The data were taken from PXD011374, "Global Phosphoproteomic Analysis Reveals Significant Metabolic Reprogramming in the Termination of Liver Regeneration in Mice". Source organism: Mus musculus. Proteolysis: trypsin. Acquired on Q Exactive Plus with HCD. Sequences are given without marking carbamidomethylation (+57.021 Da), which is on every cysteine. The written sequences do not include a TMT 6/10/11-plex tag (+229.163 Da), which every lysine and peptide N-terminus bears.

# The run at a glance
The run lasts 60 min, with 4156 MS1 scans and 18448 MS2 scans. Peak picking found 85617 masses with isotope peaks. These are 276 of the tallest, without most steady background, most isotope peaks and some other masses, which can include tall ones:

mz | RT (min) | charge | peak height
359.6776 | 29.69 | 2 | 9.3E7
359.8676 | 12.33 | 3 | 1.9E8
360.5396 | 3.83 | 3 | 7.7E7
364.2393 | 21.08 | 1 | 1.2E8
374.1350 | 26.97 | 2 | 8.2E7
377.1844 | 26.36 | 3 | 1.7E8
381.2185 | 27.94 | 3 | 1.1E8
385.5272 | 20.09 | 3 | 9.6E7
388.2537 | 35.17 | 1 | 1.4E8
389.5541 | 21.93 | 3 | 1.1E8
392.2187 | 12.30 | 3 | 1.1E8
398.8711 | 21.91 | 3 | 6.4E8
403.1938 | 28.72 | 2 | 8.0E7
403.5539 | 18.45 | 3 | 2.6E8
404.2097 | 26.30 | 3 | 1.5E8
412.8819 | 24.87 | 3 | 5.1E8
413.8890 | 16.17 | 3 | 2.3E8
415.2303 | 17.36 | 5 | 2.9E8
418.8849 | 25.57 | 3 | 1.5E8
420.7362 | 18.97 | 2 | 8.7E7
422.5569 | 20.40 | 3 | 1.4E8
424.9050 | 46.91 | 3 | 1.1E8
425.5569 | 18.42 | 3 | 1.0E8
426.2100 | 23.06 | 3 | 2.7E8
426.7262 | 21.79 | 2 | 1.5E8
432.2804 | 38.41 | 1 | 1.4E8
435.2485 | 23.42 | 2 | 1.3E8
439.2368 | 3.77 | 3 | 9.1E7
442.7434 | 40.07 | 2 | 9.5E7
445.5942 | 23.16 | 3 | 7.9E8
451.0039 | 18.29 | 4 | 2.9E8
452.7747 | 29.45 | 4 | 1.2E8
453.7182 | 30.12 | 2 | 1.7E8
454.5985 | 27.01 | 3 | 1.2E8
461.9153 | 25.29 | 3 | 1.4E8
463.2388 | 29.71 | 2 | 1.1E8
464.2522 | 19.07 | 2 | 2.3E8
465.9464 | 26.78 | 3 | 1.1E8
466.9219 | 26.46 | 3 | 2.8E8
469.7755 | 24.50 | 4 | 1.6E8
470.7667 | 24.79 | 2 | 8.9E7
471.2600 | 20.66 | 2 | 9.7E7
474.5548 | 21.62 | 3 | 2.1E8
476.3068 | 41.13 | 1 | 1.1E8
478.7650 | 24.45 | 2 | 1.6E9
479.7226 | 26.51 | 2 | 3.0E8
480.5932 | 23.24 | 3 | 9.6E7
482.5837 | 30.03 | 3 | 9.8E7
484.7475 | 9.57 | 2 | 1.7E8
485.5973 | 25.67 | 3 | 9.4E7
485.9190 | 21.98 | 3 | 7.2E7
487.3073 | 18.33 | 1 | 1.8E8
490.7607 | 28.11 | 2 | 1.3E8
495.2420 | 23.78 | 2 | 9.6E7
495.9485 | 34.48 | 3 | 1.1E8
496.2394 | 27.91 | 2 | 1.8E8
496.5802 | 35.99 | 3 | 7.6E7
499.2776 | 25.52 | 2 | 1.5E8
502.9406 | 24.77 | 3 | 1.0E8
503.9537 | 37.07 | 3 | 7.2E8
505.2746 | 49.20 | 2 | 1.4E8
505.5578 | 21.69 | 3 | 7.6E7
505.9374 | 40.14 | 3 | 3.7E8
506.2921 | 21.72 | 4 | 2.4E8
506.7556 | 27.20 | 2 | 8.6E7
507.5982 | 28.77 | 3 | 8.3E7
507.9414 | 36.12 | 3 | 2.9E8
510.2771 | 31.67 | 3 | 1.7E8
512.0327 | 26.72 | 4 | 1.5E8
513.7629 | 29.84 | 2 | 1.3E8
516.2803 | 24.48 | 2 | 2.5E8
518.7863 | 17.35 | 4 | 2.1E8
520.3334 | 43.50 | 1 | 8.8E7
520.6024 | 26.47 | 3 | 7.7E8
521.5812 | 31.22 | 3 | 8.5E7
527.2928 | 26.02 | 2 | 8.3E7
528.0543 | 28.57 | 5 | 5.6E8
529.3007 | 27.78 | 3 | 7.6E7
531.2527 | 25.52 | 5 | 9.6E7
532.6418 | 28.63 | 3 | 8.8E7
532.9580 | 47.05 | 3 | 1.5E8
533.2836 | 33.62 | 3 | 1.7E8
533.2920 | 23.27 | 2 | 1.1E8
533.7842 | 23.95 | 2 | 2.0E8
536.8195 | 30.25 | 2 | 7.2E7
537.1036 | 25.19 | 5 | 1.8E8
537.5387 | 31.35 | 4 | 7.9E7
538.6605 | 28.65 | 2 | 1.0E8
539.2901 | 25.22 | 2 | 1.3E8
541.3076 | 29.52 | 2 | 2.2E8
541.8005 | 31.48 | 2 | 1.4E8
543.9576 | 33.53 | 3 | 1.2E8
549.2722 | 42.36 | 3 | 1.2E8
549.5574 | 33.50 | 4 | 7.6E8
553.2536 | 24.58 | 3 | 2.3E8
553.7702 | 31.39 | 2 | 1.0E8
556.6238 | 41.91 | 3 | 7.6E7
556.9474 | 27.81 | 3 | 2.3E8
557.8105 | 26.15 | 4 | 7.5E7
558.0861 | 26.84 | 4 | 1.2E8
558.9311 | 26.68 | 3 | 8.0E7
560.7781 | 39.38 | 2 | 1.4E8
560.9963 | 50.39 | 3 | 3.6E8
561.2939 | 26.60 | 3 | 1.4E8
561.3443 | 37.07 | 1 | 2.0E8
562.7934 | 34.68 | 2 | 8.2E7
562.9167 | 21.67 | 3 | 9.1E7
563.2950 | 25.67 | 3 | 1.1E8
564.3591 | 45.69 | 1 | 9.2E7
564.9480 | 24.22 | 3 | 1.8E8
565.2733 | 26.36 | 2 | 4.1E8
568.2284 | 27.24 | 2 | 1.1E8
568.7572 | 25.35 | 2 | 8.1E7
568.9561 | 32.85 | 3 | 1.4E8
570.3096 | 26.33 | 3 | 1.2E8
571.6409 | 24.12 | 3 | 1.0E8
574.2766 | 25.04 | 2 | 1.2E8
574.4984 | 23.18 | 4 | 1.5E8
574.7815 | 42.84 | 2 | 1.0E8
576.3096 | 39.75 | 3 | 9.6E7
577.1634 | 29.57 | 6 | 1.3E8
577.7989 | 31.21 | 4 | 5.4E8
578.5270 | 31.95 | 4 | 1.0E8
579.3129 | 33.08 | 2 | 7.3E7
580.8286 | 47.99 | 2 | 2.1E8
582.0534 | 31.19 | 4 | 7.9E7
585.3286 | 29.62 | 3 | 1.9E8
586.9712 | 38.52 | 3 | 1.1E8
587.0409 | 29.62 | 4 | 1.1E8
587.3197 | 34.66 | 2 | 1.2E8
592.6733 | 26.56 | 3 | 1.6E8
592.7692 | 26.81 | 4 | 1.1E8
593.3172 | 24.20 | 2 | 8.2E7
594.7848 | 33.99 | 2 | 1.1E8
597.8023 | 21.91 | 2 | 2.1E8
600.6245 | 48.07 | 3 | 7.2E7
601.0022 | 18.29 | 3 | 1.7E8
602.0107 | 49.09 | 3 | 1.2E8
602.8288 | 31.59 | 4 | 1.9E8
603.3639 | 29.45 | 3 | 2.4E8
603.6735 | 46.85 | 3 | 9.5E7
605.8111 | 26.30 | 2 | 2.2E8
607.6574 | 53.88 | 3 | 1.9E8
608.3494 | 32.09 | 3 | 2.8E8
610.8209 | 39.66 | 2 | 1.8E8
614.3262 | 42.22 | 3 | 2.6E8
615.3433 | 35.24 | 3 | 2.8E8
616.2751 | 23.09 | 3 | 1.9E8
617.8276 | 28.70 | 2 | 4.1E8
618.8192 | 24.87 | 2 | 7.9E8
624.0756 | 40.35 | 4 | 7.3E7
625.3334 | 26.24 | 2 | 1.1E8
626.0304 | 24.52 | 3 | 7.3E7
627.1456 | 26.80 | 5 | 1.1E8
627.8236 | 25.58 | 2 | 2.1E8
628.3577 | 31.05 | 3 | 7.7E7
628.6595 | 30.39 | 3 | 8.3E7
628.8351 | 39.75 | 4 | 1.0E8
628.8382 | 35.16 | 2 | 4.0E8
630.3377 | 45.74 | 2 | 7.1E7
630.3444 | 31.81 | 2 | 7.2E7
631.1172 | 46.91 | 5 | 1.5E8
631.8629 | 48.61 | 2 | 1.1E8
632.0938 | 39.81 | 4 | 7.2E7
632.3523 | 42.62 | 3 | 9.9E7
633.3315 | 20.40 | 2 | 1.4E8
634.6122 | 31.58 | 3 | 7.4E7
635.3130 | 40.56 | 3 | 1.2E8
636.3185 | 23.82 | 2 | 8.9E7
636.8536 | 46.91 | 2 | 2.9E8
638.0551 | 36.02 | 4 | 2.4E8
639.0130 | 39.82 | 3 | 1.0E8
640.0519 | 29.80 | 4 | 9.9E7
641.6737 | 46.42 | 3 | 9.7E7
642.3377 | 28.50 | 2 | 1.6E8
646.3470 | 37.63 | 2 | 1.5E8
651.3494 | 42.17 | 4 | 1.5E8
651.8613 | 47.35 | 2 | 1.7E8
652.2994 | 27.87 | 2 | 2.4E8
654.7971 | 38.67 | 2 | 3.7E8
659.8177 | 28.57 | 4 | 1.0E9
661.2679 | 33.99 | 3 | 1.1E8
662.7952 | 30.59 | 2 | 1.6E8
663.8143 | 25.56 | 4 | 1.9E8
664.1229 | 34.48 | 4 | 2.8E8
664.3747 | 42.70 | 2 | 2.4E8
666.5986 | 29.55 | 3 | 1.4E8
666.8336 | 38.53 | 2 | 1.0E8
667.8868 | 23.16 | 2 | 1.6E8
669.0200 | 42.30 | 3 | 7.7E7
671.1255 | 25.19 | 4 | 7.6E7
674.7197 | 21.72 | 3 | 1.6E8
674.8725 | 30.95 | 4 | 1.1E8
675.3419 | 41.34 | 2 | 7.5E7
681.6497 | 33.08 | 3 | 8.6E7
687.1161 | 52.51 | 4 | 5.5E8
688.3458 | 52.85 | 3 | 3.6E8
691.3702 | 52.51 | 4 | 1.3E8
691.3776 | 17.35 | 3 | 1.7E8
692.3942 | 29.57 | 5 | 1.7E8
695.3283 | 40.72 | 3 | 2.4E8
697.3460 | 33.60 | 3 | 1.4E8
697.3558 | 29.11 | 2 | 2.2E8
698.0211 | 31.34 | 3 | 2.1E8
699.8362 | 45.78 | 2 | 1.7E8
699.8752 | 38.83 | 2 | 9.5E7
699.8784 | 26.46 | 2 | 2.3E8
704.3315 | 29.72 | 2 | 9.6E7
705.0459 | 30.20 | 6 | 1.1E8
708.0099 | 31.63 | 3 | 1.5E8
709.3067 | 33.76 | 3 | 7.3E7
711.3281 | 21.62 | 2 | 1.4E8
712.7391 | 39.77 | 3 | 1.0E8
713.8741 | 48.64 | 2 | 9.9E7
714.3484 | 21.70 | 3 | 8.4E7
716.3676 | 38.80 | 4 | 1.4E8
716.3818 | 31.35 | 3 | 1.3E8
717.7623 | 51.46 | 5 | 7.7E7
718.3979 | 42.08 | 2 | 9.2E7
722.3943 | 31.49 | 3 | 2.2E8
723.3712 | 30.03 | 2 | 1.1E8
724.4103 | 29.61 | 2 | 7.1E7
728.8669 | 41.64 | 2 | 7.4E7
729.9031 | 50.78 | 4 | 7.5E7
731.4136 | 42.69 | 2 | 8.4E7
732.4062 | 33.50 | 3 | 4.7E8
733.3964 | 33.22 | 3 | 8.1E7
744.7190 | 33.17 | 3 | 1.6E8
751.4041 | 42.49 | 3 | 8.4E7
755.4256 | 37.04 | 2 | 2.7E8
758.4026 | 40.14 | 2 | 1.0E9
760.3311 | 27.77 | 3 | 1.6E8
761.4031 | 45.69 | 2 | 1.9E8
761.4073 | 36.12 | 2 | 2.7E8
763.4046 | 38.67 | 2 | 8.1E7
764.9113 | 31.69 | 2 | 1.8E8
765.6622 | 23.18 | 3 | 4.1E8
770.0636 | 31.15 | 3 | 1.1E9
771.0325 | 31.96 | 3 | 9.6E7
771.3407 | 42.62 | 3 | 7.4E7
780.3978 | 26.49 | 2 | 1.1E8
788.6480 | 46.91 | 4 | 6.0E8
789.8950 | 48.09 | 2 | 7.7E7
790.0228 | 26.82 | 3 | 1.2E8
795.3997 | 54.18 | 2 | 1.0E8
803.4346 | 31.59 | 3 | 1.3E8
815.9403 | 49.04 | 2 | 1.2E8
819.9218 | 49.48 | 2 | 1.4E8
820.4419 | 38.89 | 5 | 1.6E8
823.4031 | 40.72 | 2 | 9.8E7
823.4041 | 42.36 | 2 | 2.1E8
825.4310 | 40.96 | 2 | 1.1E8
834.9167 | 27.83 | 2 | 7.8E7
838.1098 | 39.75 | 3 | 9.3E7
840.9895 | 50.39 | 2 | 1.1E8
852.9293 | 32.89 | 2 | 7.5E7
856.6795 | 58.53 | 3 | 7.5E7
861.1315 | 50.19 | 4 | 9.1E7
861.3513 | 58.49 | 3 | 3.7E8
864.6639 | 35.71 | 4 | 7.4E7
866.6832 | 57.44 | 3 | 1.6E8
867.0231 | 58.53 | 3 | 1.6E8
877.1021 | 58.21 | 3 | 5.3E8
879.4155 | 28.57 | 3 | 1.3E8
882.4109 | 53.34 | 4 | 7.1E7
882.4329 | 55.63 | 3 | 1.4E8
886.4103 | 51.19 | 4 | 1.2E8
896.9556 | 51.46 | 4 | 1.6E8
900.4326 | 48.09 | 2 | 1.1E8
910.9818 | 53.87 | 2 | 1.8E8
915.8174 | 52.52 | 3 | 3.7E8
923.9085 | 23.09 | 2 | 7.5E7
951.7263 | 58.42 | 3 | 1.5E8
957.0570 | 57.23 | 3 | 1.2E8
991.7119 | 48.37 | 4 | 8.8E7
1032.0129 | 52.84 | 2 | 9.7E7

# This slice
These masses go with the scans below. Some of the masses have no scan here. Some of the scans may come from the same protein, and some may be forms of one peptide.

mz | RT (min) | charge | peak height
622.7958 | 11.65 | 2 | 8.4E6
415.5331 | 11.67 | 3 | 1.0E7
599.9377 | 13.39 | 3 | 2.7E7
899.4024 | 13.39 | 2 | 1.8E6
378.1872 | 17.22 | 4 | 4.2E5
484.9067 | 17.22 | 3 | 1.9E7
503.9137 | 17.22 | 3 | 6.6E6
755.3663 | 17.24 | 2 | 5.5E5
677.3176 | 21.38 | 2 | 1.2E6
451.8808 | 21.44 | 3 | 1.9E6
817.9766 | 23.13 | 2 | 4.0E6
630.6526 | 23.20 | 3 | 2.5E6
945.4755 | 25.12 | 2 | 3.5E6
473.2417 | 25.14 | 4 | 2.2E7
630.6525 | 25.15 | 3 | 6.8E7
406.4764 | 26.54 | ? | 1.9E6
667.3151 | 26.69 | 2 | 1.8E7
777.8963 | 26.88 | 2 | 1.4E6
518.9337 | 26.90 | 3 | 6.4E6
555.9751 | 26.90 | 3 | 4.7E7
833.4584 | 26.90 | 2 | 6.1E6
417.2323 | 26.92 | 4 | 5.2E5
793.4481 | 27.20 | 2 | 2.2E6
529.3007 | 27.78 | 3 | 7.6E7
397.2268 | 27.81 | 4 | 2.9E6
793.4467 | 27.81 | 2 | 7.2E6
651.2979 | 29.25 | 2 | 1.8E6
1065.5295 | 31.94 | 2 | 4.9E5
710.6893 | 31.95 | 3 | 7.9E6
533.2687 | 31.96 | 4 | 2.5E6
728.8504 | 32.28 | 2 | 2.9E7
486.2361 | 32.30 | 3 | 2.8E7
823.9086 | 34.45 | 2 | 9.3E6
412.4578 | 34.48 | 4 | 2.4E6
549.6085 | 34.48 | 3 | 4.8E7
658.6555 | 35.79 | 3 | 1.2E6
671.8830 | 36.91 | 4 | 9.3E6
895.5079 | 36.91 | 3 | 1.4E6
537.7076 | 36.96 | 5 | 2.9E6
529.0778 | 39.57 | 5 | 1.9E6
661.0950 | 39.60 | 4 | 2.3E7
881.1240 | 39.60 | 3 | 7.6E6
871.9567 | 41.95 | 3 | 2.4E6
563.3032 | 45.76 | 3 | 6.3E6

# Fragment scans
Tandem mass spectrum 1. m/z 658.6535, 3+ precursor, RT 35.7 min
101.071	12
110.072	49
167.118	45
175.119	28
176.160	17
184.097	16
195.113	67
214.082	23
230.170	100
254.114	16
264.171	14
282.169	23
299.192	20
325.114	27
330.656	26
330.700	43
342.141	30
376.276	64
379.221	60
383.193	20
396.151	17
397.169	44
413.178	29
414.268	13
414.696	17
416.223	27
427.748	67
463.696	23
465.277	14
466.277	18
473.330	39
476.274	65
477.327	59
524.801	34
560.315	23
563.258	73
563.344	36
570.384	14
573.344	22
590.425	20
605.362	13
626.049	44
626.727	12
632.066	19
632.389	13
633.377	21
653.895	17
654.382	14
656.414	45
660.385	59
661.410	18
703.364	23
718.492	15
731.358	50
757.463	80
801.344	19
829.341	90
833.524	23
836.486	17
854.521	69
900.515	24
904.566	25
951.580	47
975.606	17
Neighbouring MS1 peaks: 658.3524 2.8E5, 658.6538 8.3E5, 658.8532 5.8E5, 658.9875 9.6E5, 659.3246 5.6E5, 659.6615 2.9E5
Explained peaks: 175.119 -> y1, 230.170 -> whole tag, 282.169 -> y5^2+, 379.221 -> y7^2+, 397.169 -> b1, 427.748 -> y8^2+, 466.277 -> y4, 476.274 -> y9^2+, 524.801 -> y10^2+, 660.385 -> y6
Sequences that fit:
  S[Phospho]PS[Phospho]PAPPPPPPPPPPR - very high

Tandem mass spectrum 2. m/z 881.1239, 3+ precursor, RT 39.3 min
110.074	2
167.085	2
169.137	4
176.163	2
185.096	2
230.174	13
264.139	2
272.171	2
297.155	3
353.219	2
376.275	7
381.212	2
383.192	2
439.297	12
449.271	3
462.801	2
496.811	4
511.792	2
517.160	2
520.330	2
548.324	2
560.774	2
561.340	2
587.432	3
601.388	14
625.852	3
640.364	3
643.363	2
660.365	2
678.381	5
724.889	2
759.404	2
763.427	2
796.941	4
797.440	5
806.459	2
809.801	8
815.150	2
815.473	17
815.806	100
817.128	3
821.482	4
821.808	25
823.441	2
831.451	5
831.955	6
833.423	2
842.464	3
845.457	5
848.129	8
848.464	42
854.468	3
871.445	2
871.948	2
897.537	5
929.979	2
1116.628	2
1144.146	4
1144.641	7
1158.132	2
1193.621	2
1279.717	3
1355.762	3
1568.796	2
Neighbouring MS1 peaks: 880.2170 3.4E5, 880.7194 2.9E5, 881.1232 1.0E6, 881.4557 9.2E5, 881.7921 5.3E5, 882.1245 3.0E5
Explained peaks: 376.275 -> y1, 439.297 -> y4^2+, 496.811 -> y5^2+, 520.330 -> y3, 548.324 -> b5^2+, 561.340 -> y6^2+, 587.432 -> b1, 625.852 -> y7^2+, 660.365 -> y8-98^2+, 724.889 -> y9-98^2+, 848.464 -> precursor-98^3+
Sequences that fit:
  KVELS[Phospho]ES[Phospho]EEDKGSK - very high

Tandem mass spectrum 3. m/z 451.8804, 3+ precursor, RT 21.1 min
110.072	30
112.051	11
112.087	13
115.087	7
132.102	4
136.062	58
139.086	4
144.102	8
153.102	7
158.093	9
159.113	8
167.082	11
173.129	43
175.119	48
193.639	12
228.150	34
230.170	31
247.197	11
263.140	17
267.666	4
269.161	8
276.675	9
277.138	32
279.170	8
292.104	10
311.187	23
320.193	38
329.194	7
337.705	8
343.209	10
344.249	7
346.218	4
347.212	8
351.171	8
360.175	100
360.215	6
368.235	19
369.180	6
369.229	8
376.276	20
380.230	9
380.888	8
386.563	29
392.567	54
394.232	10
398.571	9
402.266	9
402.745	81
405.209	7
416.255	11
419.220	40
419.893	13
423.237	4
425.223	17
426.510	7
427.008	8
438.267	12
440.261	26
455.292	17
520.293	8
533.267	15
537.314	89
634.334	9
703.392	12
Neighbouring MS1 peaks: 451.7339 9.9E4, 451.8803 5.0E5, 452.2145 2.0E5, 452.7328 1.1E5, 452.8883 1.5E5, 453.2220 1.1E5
Explained peaks: 112.087 -> Imm-R-17, 158.093 -> y1-17, 175.119 -> y1, 193.639 -> b1^2+, 228.150 -> b2-98^2+, 230.170 -> whole tag, 269.161 -> y5^2+, 276.675 -> b3-98^2+, 277.138 -> b2^2+, 343.209 -> y3, 360.175 -> b4-98^2+, 419.220 -> precursor-98^3+, 423.237 -> y4-17, 440.261 -> y4, 455.292 -> b2-98, 520.293 -> y5-17, 537.314 -> y5, 703.392 -> y7-98
Sequences that fit:
  RS[Phospho]PS[Phospho]PPPAR - very high

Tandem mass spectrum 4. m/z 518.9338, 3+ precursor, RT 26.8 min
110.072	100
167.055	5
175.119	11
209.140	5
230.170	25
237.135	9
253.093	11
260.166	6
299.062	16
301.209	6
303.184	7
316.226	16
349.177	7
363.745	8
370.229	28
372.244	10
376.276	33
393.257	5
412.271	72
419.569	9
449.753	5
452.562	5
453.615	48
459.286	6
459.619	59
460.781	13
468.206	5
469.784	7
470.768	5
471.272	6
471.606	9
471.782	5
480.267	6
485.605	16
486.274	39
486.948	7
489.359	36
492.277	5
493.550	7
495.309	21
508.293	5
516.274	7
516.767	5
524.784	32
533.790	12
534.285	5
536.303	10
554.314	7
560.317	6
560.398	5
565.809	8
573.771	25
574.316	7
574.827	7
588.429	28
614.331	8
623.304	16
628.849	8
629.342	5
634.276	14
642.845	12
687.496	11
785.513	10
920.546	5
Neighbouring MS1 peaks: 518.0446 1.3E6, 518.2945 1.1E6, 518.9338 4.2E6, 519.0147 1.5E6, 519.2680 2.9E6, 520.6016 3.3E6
Explained peaks: 175.119 -> y1, 230.170 -> whole tag, 301.209 -> b1, 363.745 -> y4^2+, 370.229 -> b2-98, 412.271 -> y5^2+, 468.206 -> b2, 486.274 -> precursor-98^3+, 495.309 -> y7-98^2+, 634.276 -> b4-98
Sequences that fit:
  AS[Phospho]PS[Phospho]PPPKR - very high

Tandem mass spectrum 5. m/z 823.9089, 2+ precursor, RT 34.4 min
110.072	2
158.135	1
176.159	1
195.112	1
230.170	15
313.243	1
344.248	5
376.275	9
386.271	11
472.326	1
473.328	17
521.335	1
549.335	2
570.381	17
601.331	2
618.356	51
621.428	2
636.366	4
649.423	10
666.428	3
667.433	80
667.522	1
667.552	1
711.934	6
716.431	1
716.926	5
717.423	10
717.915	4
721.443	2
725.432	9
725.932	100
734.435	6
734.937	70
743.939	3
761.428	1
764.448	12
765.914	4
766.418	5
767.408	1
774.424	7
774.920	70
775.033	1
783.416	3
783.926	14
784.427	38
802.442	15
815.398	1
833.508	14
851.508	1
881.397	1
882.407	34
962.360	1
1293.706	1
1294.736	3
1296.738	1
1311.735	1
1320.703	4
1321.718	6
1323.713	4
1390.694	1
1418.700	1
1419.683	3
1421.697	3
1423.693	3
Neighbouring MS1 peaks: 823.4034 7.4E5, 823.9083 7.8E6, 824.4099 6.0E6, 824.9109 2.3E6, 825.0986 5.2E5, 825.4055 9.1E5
Explained peaks: 195.112 -> int PP, 230.170 -> whole tag, 376.275 -> y1, 386.271 -> b1, 473.328 -> y2, 521.335 -> a2, 549.335 -> b2, 570.381 -> y3, 618.356 -> b3-98, 649.423 -> y4-18, 667.433 -> y4, 774.920 -> precursor-98^2+, 815.398 -> precursor-17^2+, 833.508 -> y6-98, 882.407 -> b5-98
Sequences that fit:
  RYS[Phospho]PS[Phospho]PPPK - very high

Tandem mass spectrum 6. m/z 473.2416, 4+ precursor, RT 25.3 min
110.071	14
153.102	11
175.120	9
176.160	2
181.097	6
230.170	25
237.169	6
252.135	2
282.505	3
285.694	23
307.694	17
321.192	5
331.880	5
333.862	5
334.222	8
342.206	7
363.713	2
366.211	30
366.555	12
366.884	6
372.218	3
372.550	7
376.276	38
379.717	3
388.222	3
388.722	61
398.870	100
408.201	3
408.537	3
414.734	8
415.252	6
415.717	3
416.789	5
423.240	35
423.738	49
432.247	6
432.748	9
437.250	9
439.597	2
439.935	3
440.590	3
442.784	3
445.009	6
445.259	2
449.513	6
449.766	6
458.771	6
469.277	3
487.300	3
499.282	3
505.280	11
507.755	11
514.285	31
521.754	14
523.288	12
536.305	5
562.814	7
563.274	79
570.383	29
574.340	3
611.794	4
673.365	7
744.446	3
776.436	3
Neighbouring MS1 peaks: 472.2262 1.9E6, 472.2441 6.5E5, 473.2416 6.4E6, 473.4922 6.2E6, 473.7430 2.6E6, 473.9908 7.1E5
Explained peaks: 110.071 -> Imm-H, 230.170 -> whole tag, 237.169 -> y2^2+, 285.694 -> y3^2+, 334.222 -> y4^2+, 376.276 -> y1, 388.722 -> b5-98^2+, 437.250 -> b6-98^2+, 521.754 -> b7^2+, 563.274 -> b8-98^2+, 570.383 -> y3, 611.794 -> b9-98^2+, 776.436 -> b5-98
Sequences that fit:
  HRPSS[Phospho]PAT[Phospho]PPPK - high
  HRPS[Phospho]SPAT[Phospho]PPPK - very low
Too few site-determining ions to place the modification firmly.

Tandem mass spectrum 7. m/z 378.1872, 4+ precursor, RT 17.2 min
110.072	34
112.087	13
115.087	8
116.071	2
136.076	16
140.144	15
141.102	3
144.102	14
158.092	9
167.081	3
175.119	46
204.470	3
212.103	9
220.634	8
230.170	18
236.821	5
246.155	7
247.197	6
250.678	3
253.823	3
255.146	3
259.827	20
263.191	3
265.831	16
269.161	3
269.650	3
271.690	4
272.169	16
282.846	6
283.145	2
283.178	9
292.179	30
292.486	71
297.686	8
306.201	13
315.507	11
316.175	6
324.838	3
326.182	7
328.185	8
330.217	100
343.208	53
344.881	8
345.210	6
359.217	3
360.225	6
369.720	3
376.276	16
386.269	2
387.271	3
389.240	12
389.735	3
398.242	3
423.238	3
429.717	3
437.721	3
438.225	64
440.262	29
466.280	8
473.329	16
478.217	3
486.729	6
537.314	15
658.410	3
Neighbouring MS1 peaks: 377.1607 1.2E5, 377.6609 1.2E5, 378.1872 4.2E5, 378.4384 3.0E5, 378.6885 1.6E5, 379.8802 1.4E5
Relative to scan 3, this peptide measures about 156.10 Da heavier. Recurring here: scan 3's y1, y3, y4, y5 and y5^2+. Shifted by that mass, divided by the ion's charge: scan 3's b1^2+ to 271.690 (b2^2+ here).
Explained peaks: 112.087 -> Imm-R-17, 158.092 -> y1-17, 175.119 -> y1, 220.634 -> y4^2+, 230.170 -> whole tag, 246.155 -> y2, 269.161 -> y5^2+, 271.690 -> b2^2+, 306.201 -> b3-98^2+, 326.182 -> y3-17, 343.208 -> y3, 386.269 -> b1, 423.238 -> y4-17, 438.225 -> b5-98^2+, 440.262 -> y4, 537.314 -> y5
Sequences that fit:
  RRS[Phospho]PS[Phospho]PPPAR - very high

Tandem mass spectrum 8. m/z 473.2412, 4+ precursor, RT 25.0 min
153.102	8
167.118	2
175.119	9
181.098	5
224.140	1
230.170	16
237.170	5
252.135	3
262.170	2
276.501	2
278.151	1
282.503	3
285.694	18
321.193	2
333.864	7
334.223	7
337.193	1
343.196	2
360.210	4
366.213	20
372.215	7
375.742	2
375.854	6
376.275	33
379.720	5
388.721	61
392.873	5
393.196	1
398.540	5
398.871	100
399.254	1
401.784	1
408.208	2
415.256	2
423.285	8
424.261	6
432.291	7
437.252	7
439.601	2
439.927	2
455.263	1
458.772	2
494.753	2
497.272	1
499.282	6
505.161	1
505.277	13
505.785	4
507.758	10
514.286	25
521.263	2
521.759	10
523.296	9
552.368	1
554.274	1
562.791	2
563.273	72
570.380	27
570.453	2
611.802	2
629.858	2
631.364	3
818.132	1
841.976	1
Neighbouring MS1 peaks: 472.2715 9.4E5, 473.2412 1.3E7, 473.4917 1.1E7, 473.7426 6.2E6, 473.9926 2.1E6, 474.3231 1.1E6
The same precursor as scan 6 and at about the same time. The peaks in common include that scan's b7^2+, y1, y2^2+, y3, y3^2+ and y4^2+.
Explained peaks: 175.119 -> b2^3+, 230.170 -> whole tag, 237.170 -> y2^2+, 262.170 -> b2^2+, 285.694 -> y3^2+, 334.223 -> y4^2+, 375.742 -> y5-98^2+, 376.275 -> y1, 388.721 -> b5-98^2+, 437.252 -> b6-98^2+, 521.759 -> b7^2+, 563.273 -> b8-98^2+, 570.380 -> y3, 611.802 -> b9-98^2+
Sequences that fit:
  HRPSS[Phospho]PAT[Phospho]PPPK - high
  HRPS[Phospho]SPAT[Phospho]PPPK - very low
Too few site-determining ions to place the modification firmly.

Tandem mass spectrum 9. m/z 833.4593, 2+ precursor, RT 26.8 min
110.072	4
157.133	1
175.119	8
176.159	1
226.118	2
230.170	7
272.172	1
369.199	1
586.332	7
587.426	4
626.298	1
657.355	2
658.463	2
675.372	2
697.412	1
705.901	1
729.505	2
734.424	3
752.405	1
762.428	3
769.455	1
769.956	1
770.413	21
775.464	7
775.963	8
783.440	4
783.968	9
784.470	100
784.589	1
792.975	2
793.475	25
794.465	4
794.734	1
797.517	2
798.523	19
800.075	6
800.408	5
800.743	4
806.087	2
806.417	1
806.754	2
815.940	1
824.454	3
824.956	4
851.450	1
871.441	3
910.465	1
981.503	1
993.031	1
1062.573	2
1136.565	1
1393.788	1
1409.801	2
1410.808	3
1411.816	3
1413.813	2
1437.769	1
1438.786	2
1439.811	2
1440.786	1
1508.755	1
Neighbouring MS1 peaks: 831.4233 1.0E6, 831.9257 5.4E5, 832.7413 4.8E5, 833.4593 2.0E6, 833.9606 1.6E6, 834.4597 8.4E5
Explained peaks: 175.119 -> y1, 226.118 -> int PQ, 230.170 -> whole tag, 586.332 -> y5, 587.426 -> b1, 658.463 -> b2, 697.412 -> b10-98^2+, 729.505 -> b3, 752.405 -> y7-18, 770.413 -> y7, 784.470 -> precursor-98^2+, 798.523 -> b4-98, 824.454 -> precursor-18^2+, 824.956 -> precursor-18^2+ iso1, 910.465 -> y9-98, 981.503 -> y10-98, 1062.573 -> b6-18
Sequences that fit:
  KAAS[Phospho]PSPQSVR - very high

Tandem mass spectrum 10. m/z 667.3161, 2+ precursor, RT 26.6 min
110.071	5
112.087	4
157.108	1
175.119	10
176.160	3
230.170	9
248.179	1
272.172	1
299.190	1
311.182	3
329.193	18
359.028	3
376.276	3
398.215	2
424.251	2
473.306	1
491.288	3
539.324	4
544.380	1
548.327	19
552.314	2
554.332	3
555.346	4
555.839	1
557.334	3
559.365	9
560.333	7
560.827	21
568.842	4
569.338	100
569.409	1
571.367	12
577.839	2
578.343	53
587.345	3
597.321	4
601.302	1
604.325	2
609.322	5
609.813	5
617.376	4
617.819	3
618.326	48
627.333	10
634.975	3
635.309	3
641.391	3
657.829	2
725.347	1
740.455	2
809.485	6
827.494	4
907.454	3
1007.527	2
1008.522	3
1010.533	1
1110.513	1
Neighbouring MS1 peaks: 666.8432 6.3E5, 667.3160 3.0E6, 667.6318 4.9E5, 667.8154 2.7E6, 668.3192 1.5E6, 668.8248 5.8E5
Explained peaks: 112.087 -> Imm-R-17, 157.108 -> y1-18, 175.119 -> y1, 230.170 -> whole tag, 311.182 -> y3-18, 329.193 -> y3, 398.215 -> y4-98, 473.306 -> b2, 544.380 -> a3, 555.346 -> b3-17, 618.326 -> precursor-98^2+, 641.391 -> b4-98, 740.455 -> b5-98, 907.454 -> b6-98
Sequences that fit:
  SRVS[Phospho]VS[Phospho]PGR - moderate
  S[Phospho]RVSVS[Phospho]PGR - very low
Too few site-determining ions to place the modification firmly.

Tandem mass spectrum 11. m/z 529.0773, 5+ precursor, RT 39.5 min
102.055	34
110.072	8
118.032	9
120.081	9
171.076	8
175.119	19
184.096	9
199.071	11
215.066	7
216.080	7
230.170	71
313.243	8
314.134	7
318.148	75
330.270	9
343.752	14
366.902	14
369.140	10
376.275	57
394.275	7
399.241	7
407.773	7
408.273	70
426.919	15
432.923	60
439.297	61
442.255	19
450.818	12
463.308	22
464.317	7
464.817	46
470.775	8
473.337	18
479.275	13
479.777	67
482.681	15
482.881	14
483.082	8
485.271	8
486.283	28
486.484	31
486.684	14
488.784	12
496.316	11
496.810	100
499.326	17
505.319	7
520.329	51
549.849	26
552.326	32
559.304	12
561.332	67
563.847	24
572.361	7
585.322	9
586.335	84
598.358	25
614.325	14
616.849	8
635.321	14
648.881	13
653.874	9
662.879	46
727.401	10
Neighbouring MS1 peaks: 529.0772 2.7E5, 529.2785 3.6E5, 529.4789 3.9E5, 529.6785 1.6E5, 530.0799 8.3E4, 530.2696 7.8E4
The same neutral mass as scan 2, in a different charge state and at about the same time. Shared peaks include that scan's y1, y3, y4^2+, y5^2+ and y6^2+.
Explained peaks: 102.055 -> Imm-E, 230.170 -> whole tag, 343.752 -> b2^2+, 376.275 -> y1, 408.273 -> b3^2+, 439.297 -> y4^2+, 463.308 -> y2, 464.817 -> b4^2+, 496.810 -> y5^2+, 499.326 -> b5-98^2+, 520.329 -> y3, 552.326 -> y6-18^2+, 561.332 -> y6^2+, 563.847 -> b6-98^2+, 616.849 -> y7-18^2+
Sequences that fit:
  KVELS[Phospho]ES[Phospho]EEDKGSK - very high

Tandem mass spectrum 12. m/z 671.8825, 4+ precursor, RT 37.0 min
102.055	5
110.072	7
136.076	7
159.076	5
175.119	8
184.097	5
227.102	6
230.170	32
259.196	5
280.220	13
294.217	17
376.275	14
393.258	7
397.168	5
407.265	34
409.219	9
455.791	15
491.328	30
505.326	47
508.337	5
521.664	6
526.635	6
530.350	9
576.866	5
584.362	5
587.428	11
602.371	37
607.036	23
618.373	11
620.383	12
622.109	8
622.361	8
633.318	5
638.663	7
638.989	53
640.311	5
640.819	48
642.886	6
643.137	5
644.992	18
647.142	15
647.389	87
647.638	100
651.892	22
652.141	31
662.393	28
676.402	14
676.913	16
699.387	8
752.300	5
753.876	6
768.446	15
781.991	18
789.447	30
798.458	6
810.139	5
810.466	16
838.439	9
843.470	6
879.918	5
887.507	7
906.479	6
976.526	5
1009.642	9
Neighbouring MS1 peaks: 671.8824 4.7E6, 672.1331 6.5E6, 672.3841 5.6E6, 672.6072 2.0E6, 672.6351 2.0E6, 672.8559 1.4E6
Explained peaks: 102.055 -> Imm-E, 230.170 -> whole tag, 294.217 -> b1^2+, 376.275 -> y1, 407.265 -> b3^2+, 455.791 -> b4^2+, 584.362 -> y3-18, 587.428 -> b1, 602.371 -> y3, 607.036 -> b10^3+, 618.373 -> b7^2+, 647.389 -> precursor-98^4+, 647.638 -> precursor-98^4+ iso1, 676.402 -> y8-98^2+, 768.446 -> y5-98, 789.447 -> y10-98^2+, 838.439 -> y10^2+, 887.507 -> y12-98^2+, 1009.642 -> b5
Sequences that fit:
  KPEPVPEPKEPS[Phospho]PEK - very high

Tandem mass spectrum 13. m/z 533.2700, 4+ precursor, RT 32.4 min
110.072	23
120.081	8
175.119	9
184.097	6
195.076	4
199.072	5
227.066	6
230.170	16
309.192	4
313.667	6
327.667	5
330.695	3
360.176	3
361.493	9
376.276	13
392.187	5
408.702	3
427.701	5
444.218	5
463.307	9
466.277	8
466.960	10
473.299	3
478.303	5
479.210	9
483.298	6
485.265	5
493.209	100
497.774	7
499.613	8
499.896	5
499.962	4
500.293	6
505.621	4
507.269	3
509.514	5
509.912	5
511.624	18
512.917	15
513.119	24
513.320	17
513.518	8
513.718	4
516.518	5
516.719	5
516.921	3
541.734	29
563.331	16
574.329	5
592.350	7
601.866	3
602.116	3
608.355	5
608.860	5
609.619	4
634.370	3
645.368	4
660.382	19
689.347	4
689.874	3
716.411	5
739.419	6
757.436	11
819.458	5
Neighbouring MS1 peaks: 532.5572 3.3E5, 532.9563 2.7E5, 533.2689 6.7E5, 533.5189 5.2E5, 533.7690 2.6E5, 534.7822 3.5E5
Relative to scan 1, this peptide measures about 156.11 Da heavier. The peaks in common include that scan's y1, y4 and y6.
Explained peaks: 175.119 -> y1, 230.170 -> whole tag, 330.695 -> y6^2+, 360.176 -> b4-98^2+, 408.702 -> b5-98^2+, 444.218 -> b6-98^2+, 466.277 -> y4, 493.209 -> b6^2+, 541.734 -> b7^2+, 563.331 -> y5, 660.382 -> y6, 757.436 -> y7
Sequences that fit:
  RS[Phospho]PS[Phospho]PAPPPPPPPPPPR - very high

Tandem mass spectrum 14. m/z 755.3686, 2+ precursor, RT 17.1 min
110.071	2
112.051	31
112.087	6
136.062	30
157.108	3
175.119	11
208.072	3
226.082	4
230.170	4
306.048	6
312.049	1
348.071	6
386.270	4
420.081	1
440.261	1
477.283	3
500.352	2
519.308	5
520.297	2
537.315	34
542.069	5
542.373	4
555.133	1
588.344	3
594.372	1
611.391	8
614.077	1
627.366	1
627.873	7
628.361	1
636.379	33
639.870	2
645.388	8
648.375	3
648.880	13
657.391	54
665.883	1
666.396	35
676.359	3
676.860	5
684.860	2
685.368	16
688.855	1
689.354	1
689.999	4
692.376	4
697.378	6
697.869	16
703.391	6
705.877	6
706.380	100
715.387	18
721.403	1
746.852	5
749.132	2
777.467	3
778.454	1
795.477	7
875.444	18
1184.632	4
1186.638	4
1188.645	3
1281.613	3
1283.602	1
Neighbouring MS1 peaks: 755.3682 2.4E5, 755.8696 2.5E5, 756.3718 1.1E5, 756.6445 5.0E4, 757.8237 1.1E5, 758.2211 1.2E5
The same neutral mass as scan 7, at another charge and at about the same time. Shared peaks include scan 7's b1, y1, y4 and y5.
Explained peaks: 112.087 -> Imm-R-17, 157.108 -> y1-18, 175.119 -> y1, 230.170 -> whole tag, 386.270 -> b1, 440.261 -> y4, 537.315 -> y5, 542.373 -> b2, 611.391 -> b3-98, 703.391 -> y7-98, 706.380 -> precursor-98^2+, 746.852 -> precursor-17^2+, 875.444 -> b5-98
Sequences that fit:
  RRS[Phospho]PS[Phospho]PPPAR - very high

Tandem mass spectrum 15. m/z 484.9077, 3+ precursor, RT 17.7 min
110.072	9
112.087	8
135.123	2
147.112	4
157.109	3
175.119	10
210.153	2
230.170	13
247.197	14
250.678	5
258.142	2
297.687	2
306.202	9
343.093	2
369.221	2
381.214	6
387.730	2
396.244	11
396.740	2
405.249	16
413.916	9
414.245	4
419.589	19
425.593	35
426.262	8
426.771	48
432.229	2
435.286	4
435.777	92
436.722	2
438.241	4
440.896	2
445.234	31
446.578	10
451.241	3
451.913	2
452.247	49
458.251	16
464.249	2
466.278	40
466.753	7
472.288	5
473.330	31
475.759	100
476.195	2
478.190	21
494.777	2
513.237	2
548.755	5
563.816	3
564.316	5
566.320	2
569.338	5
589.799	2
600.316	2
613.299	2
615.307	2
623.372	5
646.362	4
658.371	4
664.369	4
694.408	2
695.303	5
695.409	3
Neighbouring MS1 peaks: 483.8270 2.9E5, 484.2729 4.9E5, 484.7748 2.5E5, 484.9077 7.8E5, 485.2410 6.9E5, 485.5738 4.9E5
Explained peaks: 112.087 -> Imm-R-17, 157.109 -> y1-18, 175.119 -> y1, 230.170 -> whole tag, 306.202 -> b3-98^2+, 369.221 -> y3, 445.234 -> b5-98^2+, 452.247 -> precursor-98^3+, 466.278 -> y4, 646.362 -> y6-98
Sequences that fit:
  RRS[Phospho]PT[Phospho]PPPR - low

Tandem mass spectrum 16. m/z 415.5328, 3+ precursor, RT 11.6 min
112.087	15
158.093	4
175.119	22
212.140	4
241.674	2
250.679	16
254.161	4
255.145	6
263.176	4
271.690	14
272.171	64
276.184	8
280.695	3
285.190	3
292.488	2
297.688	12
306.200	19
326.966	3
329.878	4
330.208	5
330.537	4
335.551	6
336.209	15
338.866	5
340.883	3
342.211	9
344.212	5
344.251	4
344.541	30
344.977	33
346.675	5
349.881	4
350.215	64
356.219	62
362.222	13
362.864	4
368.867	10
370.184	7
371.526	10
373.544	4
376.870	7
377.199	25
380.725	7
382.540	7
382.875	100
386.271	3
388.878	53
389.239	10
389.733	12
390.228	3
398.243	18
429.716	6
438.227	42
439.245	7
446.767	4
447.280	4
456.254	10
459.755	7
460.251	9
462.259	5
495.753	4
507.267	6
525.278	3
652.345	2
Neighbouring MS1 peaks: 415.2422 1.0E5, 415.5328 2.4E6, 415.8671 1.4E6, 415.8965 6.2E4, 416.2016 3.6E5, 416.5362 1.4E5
Explained peaks: 112.087 -> Imm-R-17, 158.093 -> y1-17, 175.119 -> y1, 254.161 -> y2-18, 255.145 -> y2-17, 263.176 -> b2-17^2+, 271.690 -> b2^2+, 272.171 -> y2, 306.200 -> b3-98^2+, 346.675 -> b3-17^2+, 382.875 -> precursor-98^3+, 386.271 -> b1, 438.227 -> b5-98^2+
Sequences that fit:
  RRS[Phospho]PS[Phospho]PR - very high

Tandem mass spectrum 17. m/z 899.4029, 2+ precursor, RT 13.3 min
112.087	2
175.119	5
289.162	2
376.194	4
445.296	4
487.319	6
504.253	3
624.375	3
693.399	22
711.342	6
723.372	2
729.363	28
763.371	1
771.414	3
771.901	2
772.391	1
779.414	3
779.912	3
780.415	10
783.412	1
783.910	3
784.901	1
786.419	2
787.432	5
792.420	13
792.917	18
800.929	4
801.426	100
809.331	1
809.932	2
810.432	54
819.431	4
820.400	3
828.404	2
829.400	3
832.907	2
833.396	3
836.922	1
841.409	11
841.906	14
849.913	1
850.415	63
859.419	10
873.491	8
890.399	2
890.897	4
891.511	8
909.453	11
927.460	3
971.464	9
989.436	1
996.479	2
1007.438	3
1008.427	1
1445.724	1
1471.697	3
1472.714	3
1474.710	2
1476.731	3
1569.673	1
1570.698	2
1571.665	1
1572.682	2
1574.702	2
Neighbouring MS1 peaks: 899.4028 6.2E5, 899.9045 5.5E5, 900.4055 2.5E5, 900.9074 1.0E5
Explained peaks: 112.087 -> Imm-R-17, 175.119 -> y1, 289.162 -> y2, 376.194 -> y3, 487.319 -> b2, 504.253 -> y4, 624.375 -> b3, 693.399 -> b4-98, 729.363 -> y6, 850.415 -> precursor-98^2+, 890.399 -> precursor-18^2+, 890.897 -> precursor-17^2+, 909.453 -> y8-98, 971.464 -> b6-98, 1007.438 -> y8
Sequences that fit:
  TRHS[Phospho]PT[Phospho]PQQSNR - very high

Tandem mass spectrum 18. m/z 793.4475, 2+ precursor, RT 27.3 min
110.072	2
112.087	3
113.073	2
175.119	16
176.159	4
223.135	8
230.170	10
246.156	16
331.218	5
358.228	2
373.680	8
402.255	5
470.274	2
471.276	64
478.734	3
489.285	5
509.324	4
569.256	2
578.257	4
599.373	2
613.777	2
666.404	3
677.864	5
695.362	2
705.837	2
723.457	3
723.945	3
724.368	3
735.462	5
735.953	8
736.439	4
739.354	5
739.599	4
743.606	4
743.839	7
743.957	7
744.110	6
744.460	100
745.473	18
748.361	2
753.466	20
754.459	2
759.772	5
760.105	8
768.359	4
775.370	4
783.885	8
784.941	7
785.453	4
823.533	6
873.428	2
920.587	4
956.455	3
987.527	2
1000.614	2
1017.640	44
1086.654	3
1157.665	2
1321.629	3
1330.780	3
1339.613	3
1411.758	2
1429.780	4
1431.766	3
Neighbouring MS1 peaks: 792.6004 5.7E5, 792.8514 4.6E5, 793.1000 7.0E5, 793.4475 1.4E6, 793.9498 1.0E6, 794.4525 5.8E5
Explained peaks: 112.087 -> Imm-R-17, 175.119 -> y1, 230.170 -> whole tag, 331.218 -> b1, 402.255 -> b2, 471.276 -> b3-98, 509.324 -> y7^2+, 569.256 -> b3, 744.460 -> precursor-98^2+, 784.941 -> precursor-17^2+, 823.533 -> y5, 920.587 -> y6, 1000.614 -> y7-17, 1017.640 -> y7, 1086.654 -> y8-98
Sequences that fit:
  TAS[Phospho]PPPPPKR - very high

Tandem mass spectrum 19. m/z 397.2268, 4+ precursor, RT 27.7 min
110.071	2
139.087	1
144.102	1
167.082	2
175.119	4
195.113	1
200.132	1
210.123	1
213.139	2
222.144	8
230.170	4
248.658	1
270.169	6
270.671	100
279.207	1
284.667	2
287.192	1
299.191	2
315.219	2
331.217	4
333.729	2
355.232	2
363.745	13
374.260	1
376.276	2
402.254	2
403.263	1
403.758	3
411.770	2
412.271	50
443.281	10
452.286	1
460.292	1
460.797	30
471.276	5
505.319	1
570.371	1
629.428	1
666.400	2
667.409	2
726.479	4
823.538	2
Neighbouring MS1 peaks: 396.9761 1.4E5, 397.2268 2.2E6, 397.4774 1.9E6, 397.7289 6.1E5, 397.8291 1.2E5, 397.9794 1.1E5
Same neutral mass as scan 18, in a different charge state and at about the same time. The peaks in common include scan 18's b1, b2, y1 and y5.
Explained peaks: 175.119 -> y1, 195.113 -> int PP, 230.170 -> whole tag, 315.219 -> y3^2+, 331.217 -> b1, 355.232 -> y4-17^2+, 363.745 -> y4^2+, 374.260 -> a2, 402.254 -> b2, 403.758 -> y5-17^2+, 412.271 -> y5^2+, 452.286 -> y6-17^2+, 460.797 -> y6^2+, 471.276 -> b3-98, 629.428 -> y3, 726.479 -> y4, 823.538 -> y5
Sequences that fit:
  TAS[Phospho]PPPPPKR - very high

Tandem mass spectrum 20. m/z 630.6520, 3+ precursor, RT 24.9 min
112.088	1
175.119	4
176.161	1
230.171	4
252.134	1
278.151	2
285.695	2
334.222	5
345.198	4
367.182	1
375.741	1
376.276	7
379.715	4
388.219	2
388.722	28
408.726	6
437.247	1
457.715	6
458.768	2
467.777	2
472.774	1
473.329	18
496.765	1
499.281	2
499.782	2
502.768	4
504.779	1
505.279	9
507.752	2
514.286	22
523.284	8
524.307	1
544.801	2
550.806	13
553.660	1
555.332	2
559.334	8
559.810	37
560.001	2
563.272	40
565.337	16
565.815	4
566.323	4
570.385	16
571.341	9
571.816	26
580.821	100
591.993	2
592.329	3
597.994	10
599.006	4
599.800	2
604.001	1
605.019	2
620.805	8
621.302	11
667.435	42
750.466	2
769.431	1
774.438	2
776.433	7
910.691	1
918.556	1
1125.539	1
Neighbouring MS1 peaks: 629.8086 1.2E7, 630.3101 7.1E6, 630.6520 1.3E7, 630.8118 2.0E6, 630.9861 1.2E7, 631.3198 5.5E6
The same neutral mass as scan 8, at another charge and at about the same time. The peaks in common include scan 8's y1, y3, y3^2+ and y4^2+.
Explained peaks: 112.088 -> Imm-R-17, 230.171 -> whole tag, 285.695 -> y3^2+, 334.222 -> y4^2+, 375.741 -> y5-98^2+, 376.276 -> y1, 388.722 -> b5-98^2+, 437.247 -> b6-98^2+, 473.329 -> y2, 563.272 -> b8-98^2+, 570.385 -> y3, 597.994 -> precursor-98^3+, 667.435 -> y4, 750.466 -> y5-98, 776.433 -> b5-98, 918.556 -> y7-98, 1125.539 -> b8-98
Sequences that fit:
  HRPSS[Phospho]PAT[Phospho]PPPK - high
  HRPS[Phospho]SPAT[Phospho]PPPK - very low
Too few site-determining ions to place the modification firmly.

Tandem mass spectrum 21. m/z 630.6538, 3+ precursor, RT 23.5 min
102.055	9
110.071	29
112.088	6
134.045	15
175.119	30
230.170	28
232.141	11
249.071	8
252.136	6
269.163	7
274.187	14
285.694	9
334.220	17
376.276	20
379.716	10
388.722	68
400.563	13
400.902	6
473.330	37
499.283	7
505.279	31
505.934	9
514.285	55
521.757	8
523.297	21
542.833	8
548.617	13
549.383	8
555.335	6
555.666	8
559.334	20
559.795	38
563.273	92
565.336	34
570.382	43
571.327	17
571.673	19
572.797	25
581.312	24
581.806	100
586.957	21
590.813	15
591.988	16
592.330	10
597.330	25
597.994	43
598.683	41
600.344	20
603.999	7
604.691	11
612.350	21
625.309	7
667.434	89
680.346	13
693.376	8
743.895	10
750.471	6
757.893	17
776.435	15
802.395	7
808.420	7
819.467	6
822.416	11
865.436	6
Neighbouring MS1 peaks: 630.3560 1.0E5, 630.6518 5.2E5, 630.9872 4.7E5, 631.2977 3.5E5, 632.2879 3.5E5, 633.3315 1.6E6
Same neutral mass as scan 6, in a different charge state, but 2 min earlier. Shared peaks include scan 6's b7^2+, y1, y3, y3^2+ and y4^2+.
Explained peaks: 110.071 -> Imm-H, 112.088 -> Imm-R-17, 230.170 -> whole tag, 285.694 -> y3^2+, 334.220 -> y4^2+, 376.276 -> y1, 388.722 -> b5-98^2+, 473.330 -> y2, 521.757 -> b7^2+, 563.273 -> b8-98^2+, 570.382 -> y3, 597.994 -> precursor-98^3+, 667.434 -> y4, 750.471 -> y5-98, 776.435 -> b5-98
Sequences that fit:
  HRPSS[Phospho]PAT[Phospho]PPPK - high
  HRPS[Phospho]SPAT[Phospho]PPPK - very low
Too few site-determining ions to place the modification firmly.

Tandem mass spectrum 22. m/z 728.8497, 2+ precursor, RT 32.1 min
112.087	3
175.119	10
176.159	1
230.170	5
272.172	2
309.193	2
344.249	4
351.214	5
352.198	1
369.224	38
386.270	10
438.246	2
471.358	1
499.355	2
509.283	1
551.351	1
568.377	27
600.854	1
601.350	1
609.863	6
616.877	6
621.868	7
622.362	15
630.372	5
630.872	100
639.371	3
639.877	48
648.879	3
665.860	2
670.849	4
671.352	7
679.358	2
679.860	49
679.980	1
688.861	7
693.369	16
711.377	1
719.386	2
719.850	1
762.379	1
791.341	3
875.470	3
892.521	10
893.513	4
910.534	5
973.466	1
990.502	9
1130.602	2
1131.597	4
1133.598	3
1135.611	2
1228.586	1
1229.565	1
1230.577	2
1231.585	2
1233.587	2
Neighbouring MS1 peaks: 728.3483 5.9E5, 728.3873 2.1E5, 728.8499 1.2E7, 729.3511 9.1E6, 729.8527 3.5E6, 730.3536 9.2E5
Explained peaks: 112.087 -> Imm-R-17, 175.119 -> y1, 230.170 -> whole tag, 272.172 -> y2, 351.214 -> y3-18, 352.198 -> y3-17, 369.224 -> y3, 386.270 -> b1, 438.246 -> y4-98, 471.358 -> a2, 499.355 -> b2, 509.283 -> y5-98, 568.377 -> b3-98, 679.860 -> precursor-98^2+, 693.369 -> y7-98, 719.850 -> precursor-18^2+, 791.341 -> y7, 990.502 -> b7-98
Sequences that fit:
  RLS[Phospho]PSAS[Phospho]PPR - very high

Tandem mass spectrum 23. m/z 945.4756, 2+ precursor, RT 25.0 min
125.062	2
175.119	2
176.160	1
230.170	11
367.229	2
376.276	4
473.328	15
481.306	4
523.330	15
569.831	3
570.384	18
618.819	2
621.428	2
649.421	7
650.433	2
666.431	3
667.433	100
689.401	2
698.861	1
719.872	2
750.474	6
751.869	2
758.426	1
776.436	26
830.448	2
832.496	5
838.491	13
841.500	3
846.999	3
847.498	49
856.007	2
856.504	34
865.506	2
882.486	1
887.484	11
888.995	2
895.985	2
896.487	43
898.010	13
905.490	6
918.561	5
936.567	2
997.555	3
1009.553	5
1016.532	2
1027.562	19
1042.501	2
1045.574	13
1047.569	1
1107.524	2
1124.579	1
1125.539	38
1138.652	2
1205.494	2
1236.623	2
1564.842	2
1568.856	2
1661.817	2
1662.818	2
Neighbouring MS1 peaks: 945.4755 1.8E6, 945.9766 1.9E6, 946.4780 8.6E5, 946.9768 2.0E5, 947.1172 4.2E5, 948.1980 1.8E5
The same neutral mass as scan 20, in a different charge state and at about the same time. The peaks in common include scan 20's y1, y2, y3 and y4.
Explained peaks: 230.170 -> whole tag, 367.229 -> b1, 376.276 -> y1, 473.328 -> y2, 523.330 -> b2, 570.384 -> y3, 649.421 -> y4-18, 667.433 -> y4, 689.401 -> b4-18, 750.474 -> y5-98, 776.436 -> b5-98, 896.487 -> precursor-98^2+, 918.561 -> y7-98, 1016.532 -> y7, 1042.501 -> b7, 1125.539 -> b8-98
Sequences that fit:
  HRPSS[Phospho]PAT[Phospho]PPPK - moderate
  HRPS[Phospho]SPAT[Phospho]PPPK - very low
Too few site-determining ions to place the modification firmly.

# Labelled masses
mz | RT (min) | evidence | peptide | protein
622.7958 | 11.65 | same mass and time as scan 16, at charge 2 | RRS[Phospho]PS[Phospho]PR | Srrm1 (or a close relative)
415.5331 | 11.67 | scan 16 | RRS[Phospho]PS[Phospho]PR | Srrm1 (or a close relative)
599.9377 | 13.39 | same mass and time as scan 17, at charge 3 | TRHS[Phospho]PT[Phospho]PQQSNR | Srrm1
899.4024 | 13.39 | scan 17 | TRHS[Phospho]PT[Phospho]PQQSNR | Srrm1
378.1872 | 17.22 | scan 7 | RRS[Phospho]PS[Phospho]PPPAR | Srrm1
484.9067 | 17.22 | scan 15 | RRS[Phospho]PT[Phospho]PPPR (uncertain) | Srrm1, if the peptide is right
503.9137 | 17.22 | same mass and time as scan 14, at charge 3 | RRS[Phospho]PS[Phospho]PPPAR | Srrm1
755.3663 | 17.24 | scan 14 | RRS[Phospho]PS[Phospho]PPPAR | Srrm1
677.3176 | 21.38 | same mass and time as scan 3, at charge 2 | RS[Phospho]PS[Phospho]PPPAR | Srrm1
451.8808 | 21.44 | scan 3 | RS[Phospho]PS[Phospho]PPPAR | Srrm1
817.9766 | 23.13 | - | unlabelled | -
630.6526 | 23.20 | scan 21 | HRPSS[Phospho]PAT[Phospho]PPPK (site uncertain) | Srrm1
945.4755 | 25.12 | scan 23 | HRPSS[Phospho]PAT[Phospho]PPPK (site uncertain) | Srrm1
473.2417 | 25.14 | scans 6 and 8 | HRPSS[Phospho]PAT[Phospho]PPPK (site uncertain) | Srrm1
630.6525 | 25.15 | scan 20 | HRPSS[Phospho]PAT[Phospho]PPPK (site uncertain) | Srrm1
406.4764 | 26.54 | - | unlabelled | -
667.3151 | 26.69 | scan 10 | SRVS[Phospho]VS[Phospho]PGR (site uncertain) | Srrm1
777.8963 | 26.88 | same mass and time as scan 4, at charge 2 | AS[Phospho]PS[Phospho]PPPKR | Srrm1
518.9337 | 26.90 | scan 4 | AS[Phospho]PS[Phospho]PPPKR | Srrm1
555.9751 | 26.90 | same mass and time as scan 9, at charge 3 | KAAS[Phospho]PSPQSVR | a variant or close relative of Srrm1
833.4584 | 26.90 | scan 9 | KAAS[Phospho]PSPQSVR | a variant or close relative of Srrm1
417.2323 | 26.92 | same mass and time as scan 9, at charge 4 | KAAS[Phospho]PSPQSVR | a variant or close relative of Srrm1
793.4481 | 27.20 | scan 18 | TAS[Phospho]PPPPPKR | Srrm1
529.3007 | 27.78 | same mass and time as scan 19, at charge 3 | TAS[Phospho]PPPPPKR | Srrm1
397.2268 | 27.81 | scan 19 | TAS[Phospho]PPPPPKR | Srrm1
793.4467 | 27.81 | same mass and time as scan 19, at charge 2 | TAS[Phospho]PPPPPKR | Srrm1
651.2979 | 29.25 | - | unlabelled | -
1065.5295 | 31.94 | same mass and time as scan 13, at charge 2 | RS[Phospho]PS[Phospho]PAPPPPPPPPPPR | Srrm1
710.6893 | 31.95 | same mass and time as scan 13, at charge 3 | RS[Phospho]PS[Phospho]PAPPPPPPPPPPR | Srrm1
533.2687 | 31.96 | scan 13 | RS[Phospho]PS[Phospho]PAPPPPPPPPPPR | Srrm1
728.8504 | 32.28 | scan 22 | RLS[Phospho]PSAS[Phospho]PPR | Srrm1
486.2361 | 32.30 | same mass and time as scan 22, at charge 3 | RLS[Phospho]PSAS[Phospho]PPR | Srrm1
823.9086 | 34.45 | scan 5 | RYS[Phospho]PS[Phospho]PPPK | Srrm1
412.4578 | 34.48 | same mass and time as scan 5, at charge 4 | RYS[Phospho]PS[Phospho]PPPK | Srrm1
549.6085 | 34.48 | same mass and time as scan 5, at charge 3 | RYS[Phospho]PS[Phospho]PPPK | Srrm1
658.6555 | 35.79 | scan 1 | S[Phospho]PS[Phospho]PAPPPPPPPPPPR | Srrm1
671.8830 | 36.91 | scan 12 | KPEPVPEPKEPS[Phospho]PEK | Srrm1
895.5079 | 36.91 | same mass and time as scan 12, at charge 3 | KPEPVPEPKEPS[Phospho]PEK | Srrm1
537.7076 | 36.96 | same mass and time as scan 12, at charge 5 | KPEPVPEPKEPS[Phospho]PEK | Srrm1
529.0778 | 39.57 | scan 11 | KVELS[Phospho]ES[Phospho]EEDKGSK | Srrm1
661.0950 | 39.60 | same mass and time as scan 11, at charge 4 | KVELS[Phospho]ES[Phospho]EEDKGSK | Srrm1
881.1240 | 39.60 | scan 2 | KVELS[Phospho]ES[Phospho]EEDKGSK | Srrm1
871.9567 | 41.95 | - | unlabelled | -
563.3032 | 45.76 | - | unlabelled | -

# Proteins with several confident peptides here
- Scans 1, 2, 3, 4, 5, 6, 7, 8, 9, 10, 11, 12, 13, 14, 16, 17, 18, 19, 20, 21, 22 and 23: 15 peptides of Serine/arginine repetitive matrix protein 1 (Srrm1, Q52KI8) or of its close relatives. Scan 15 may belong here too.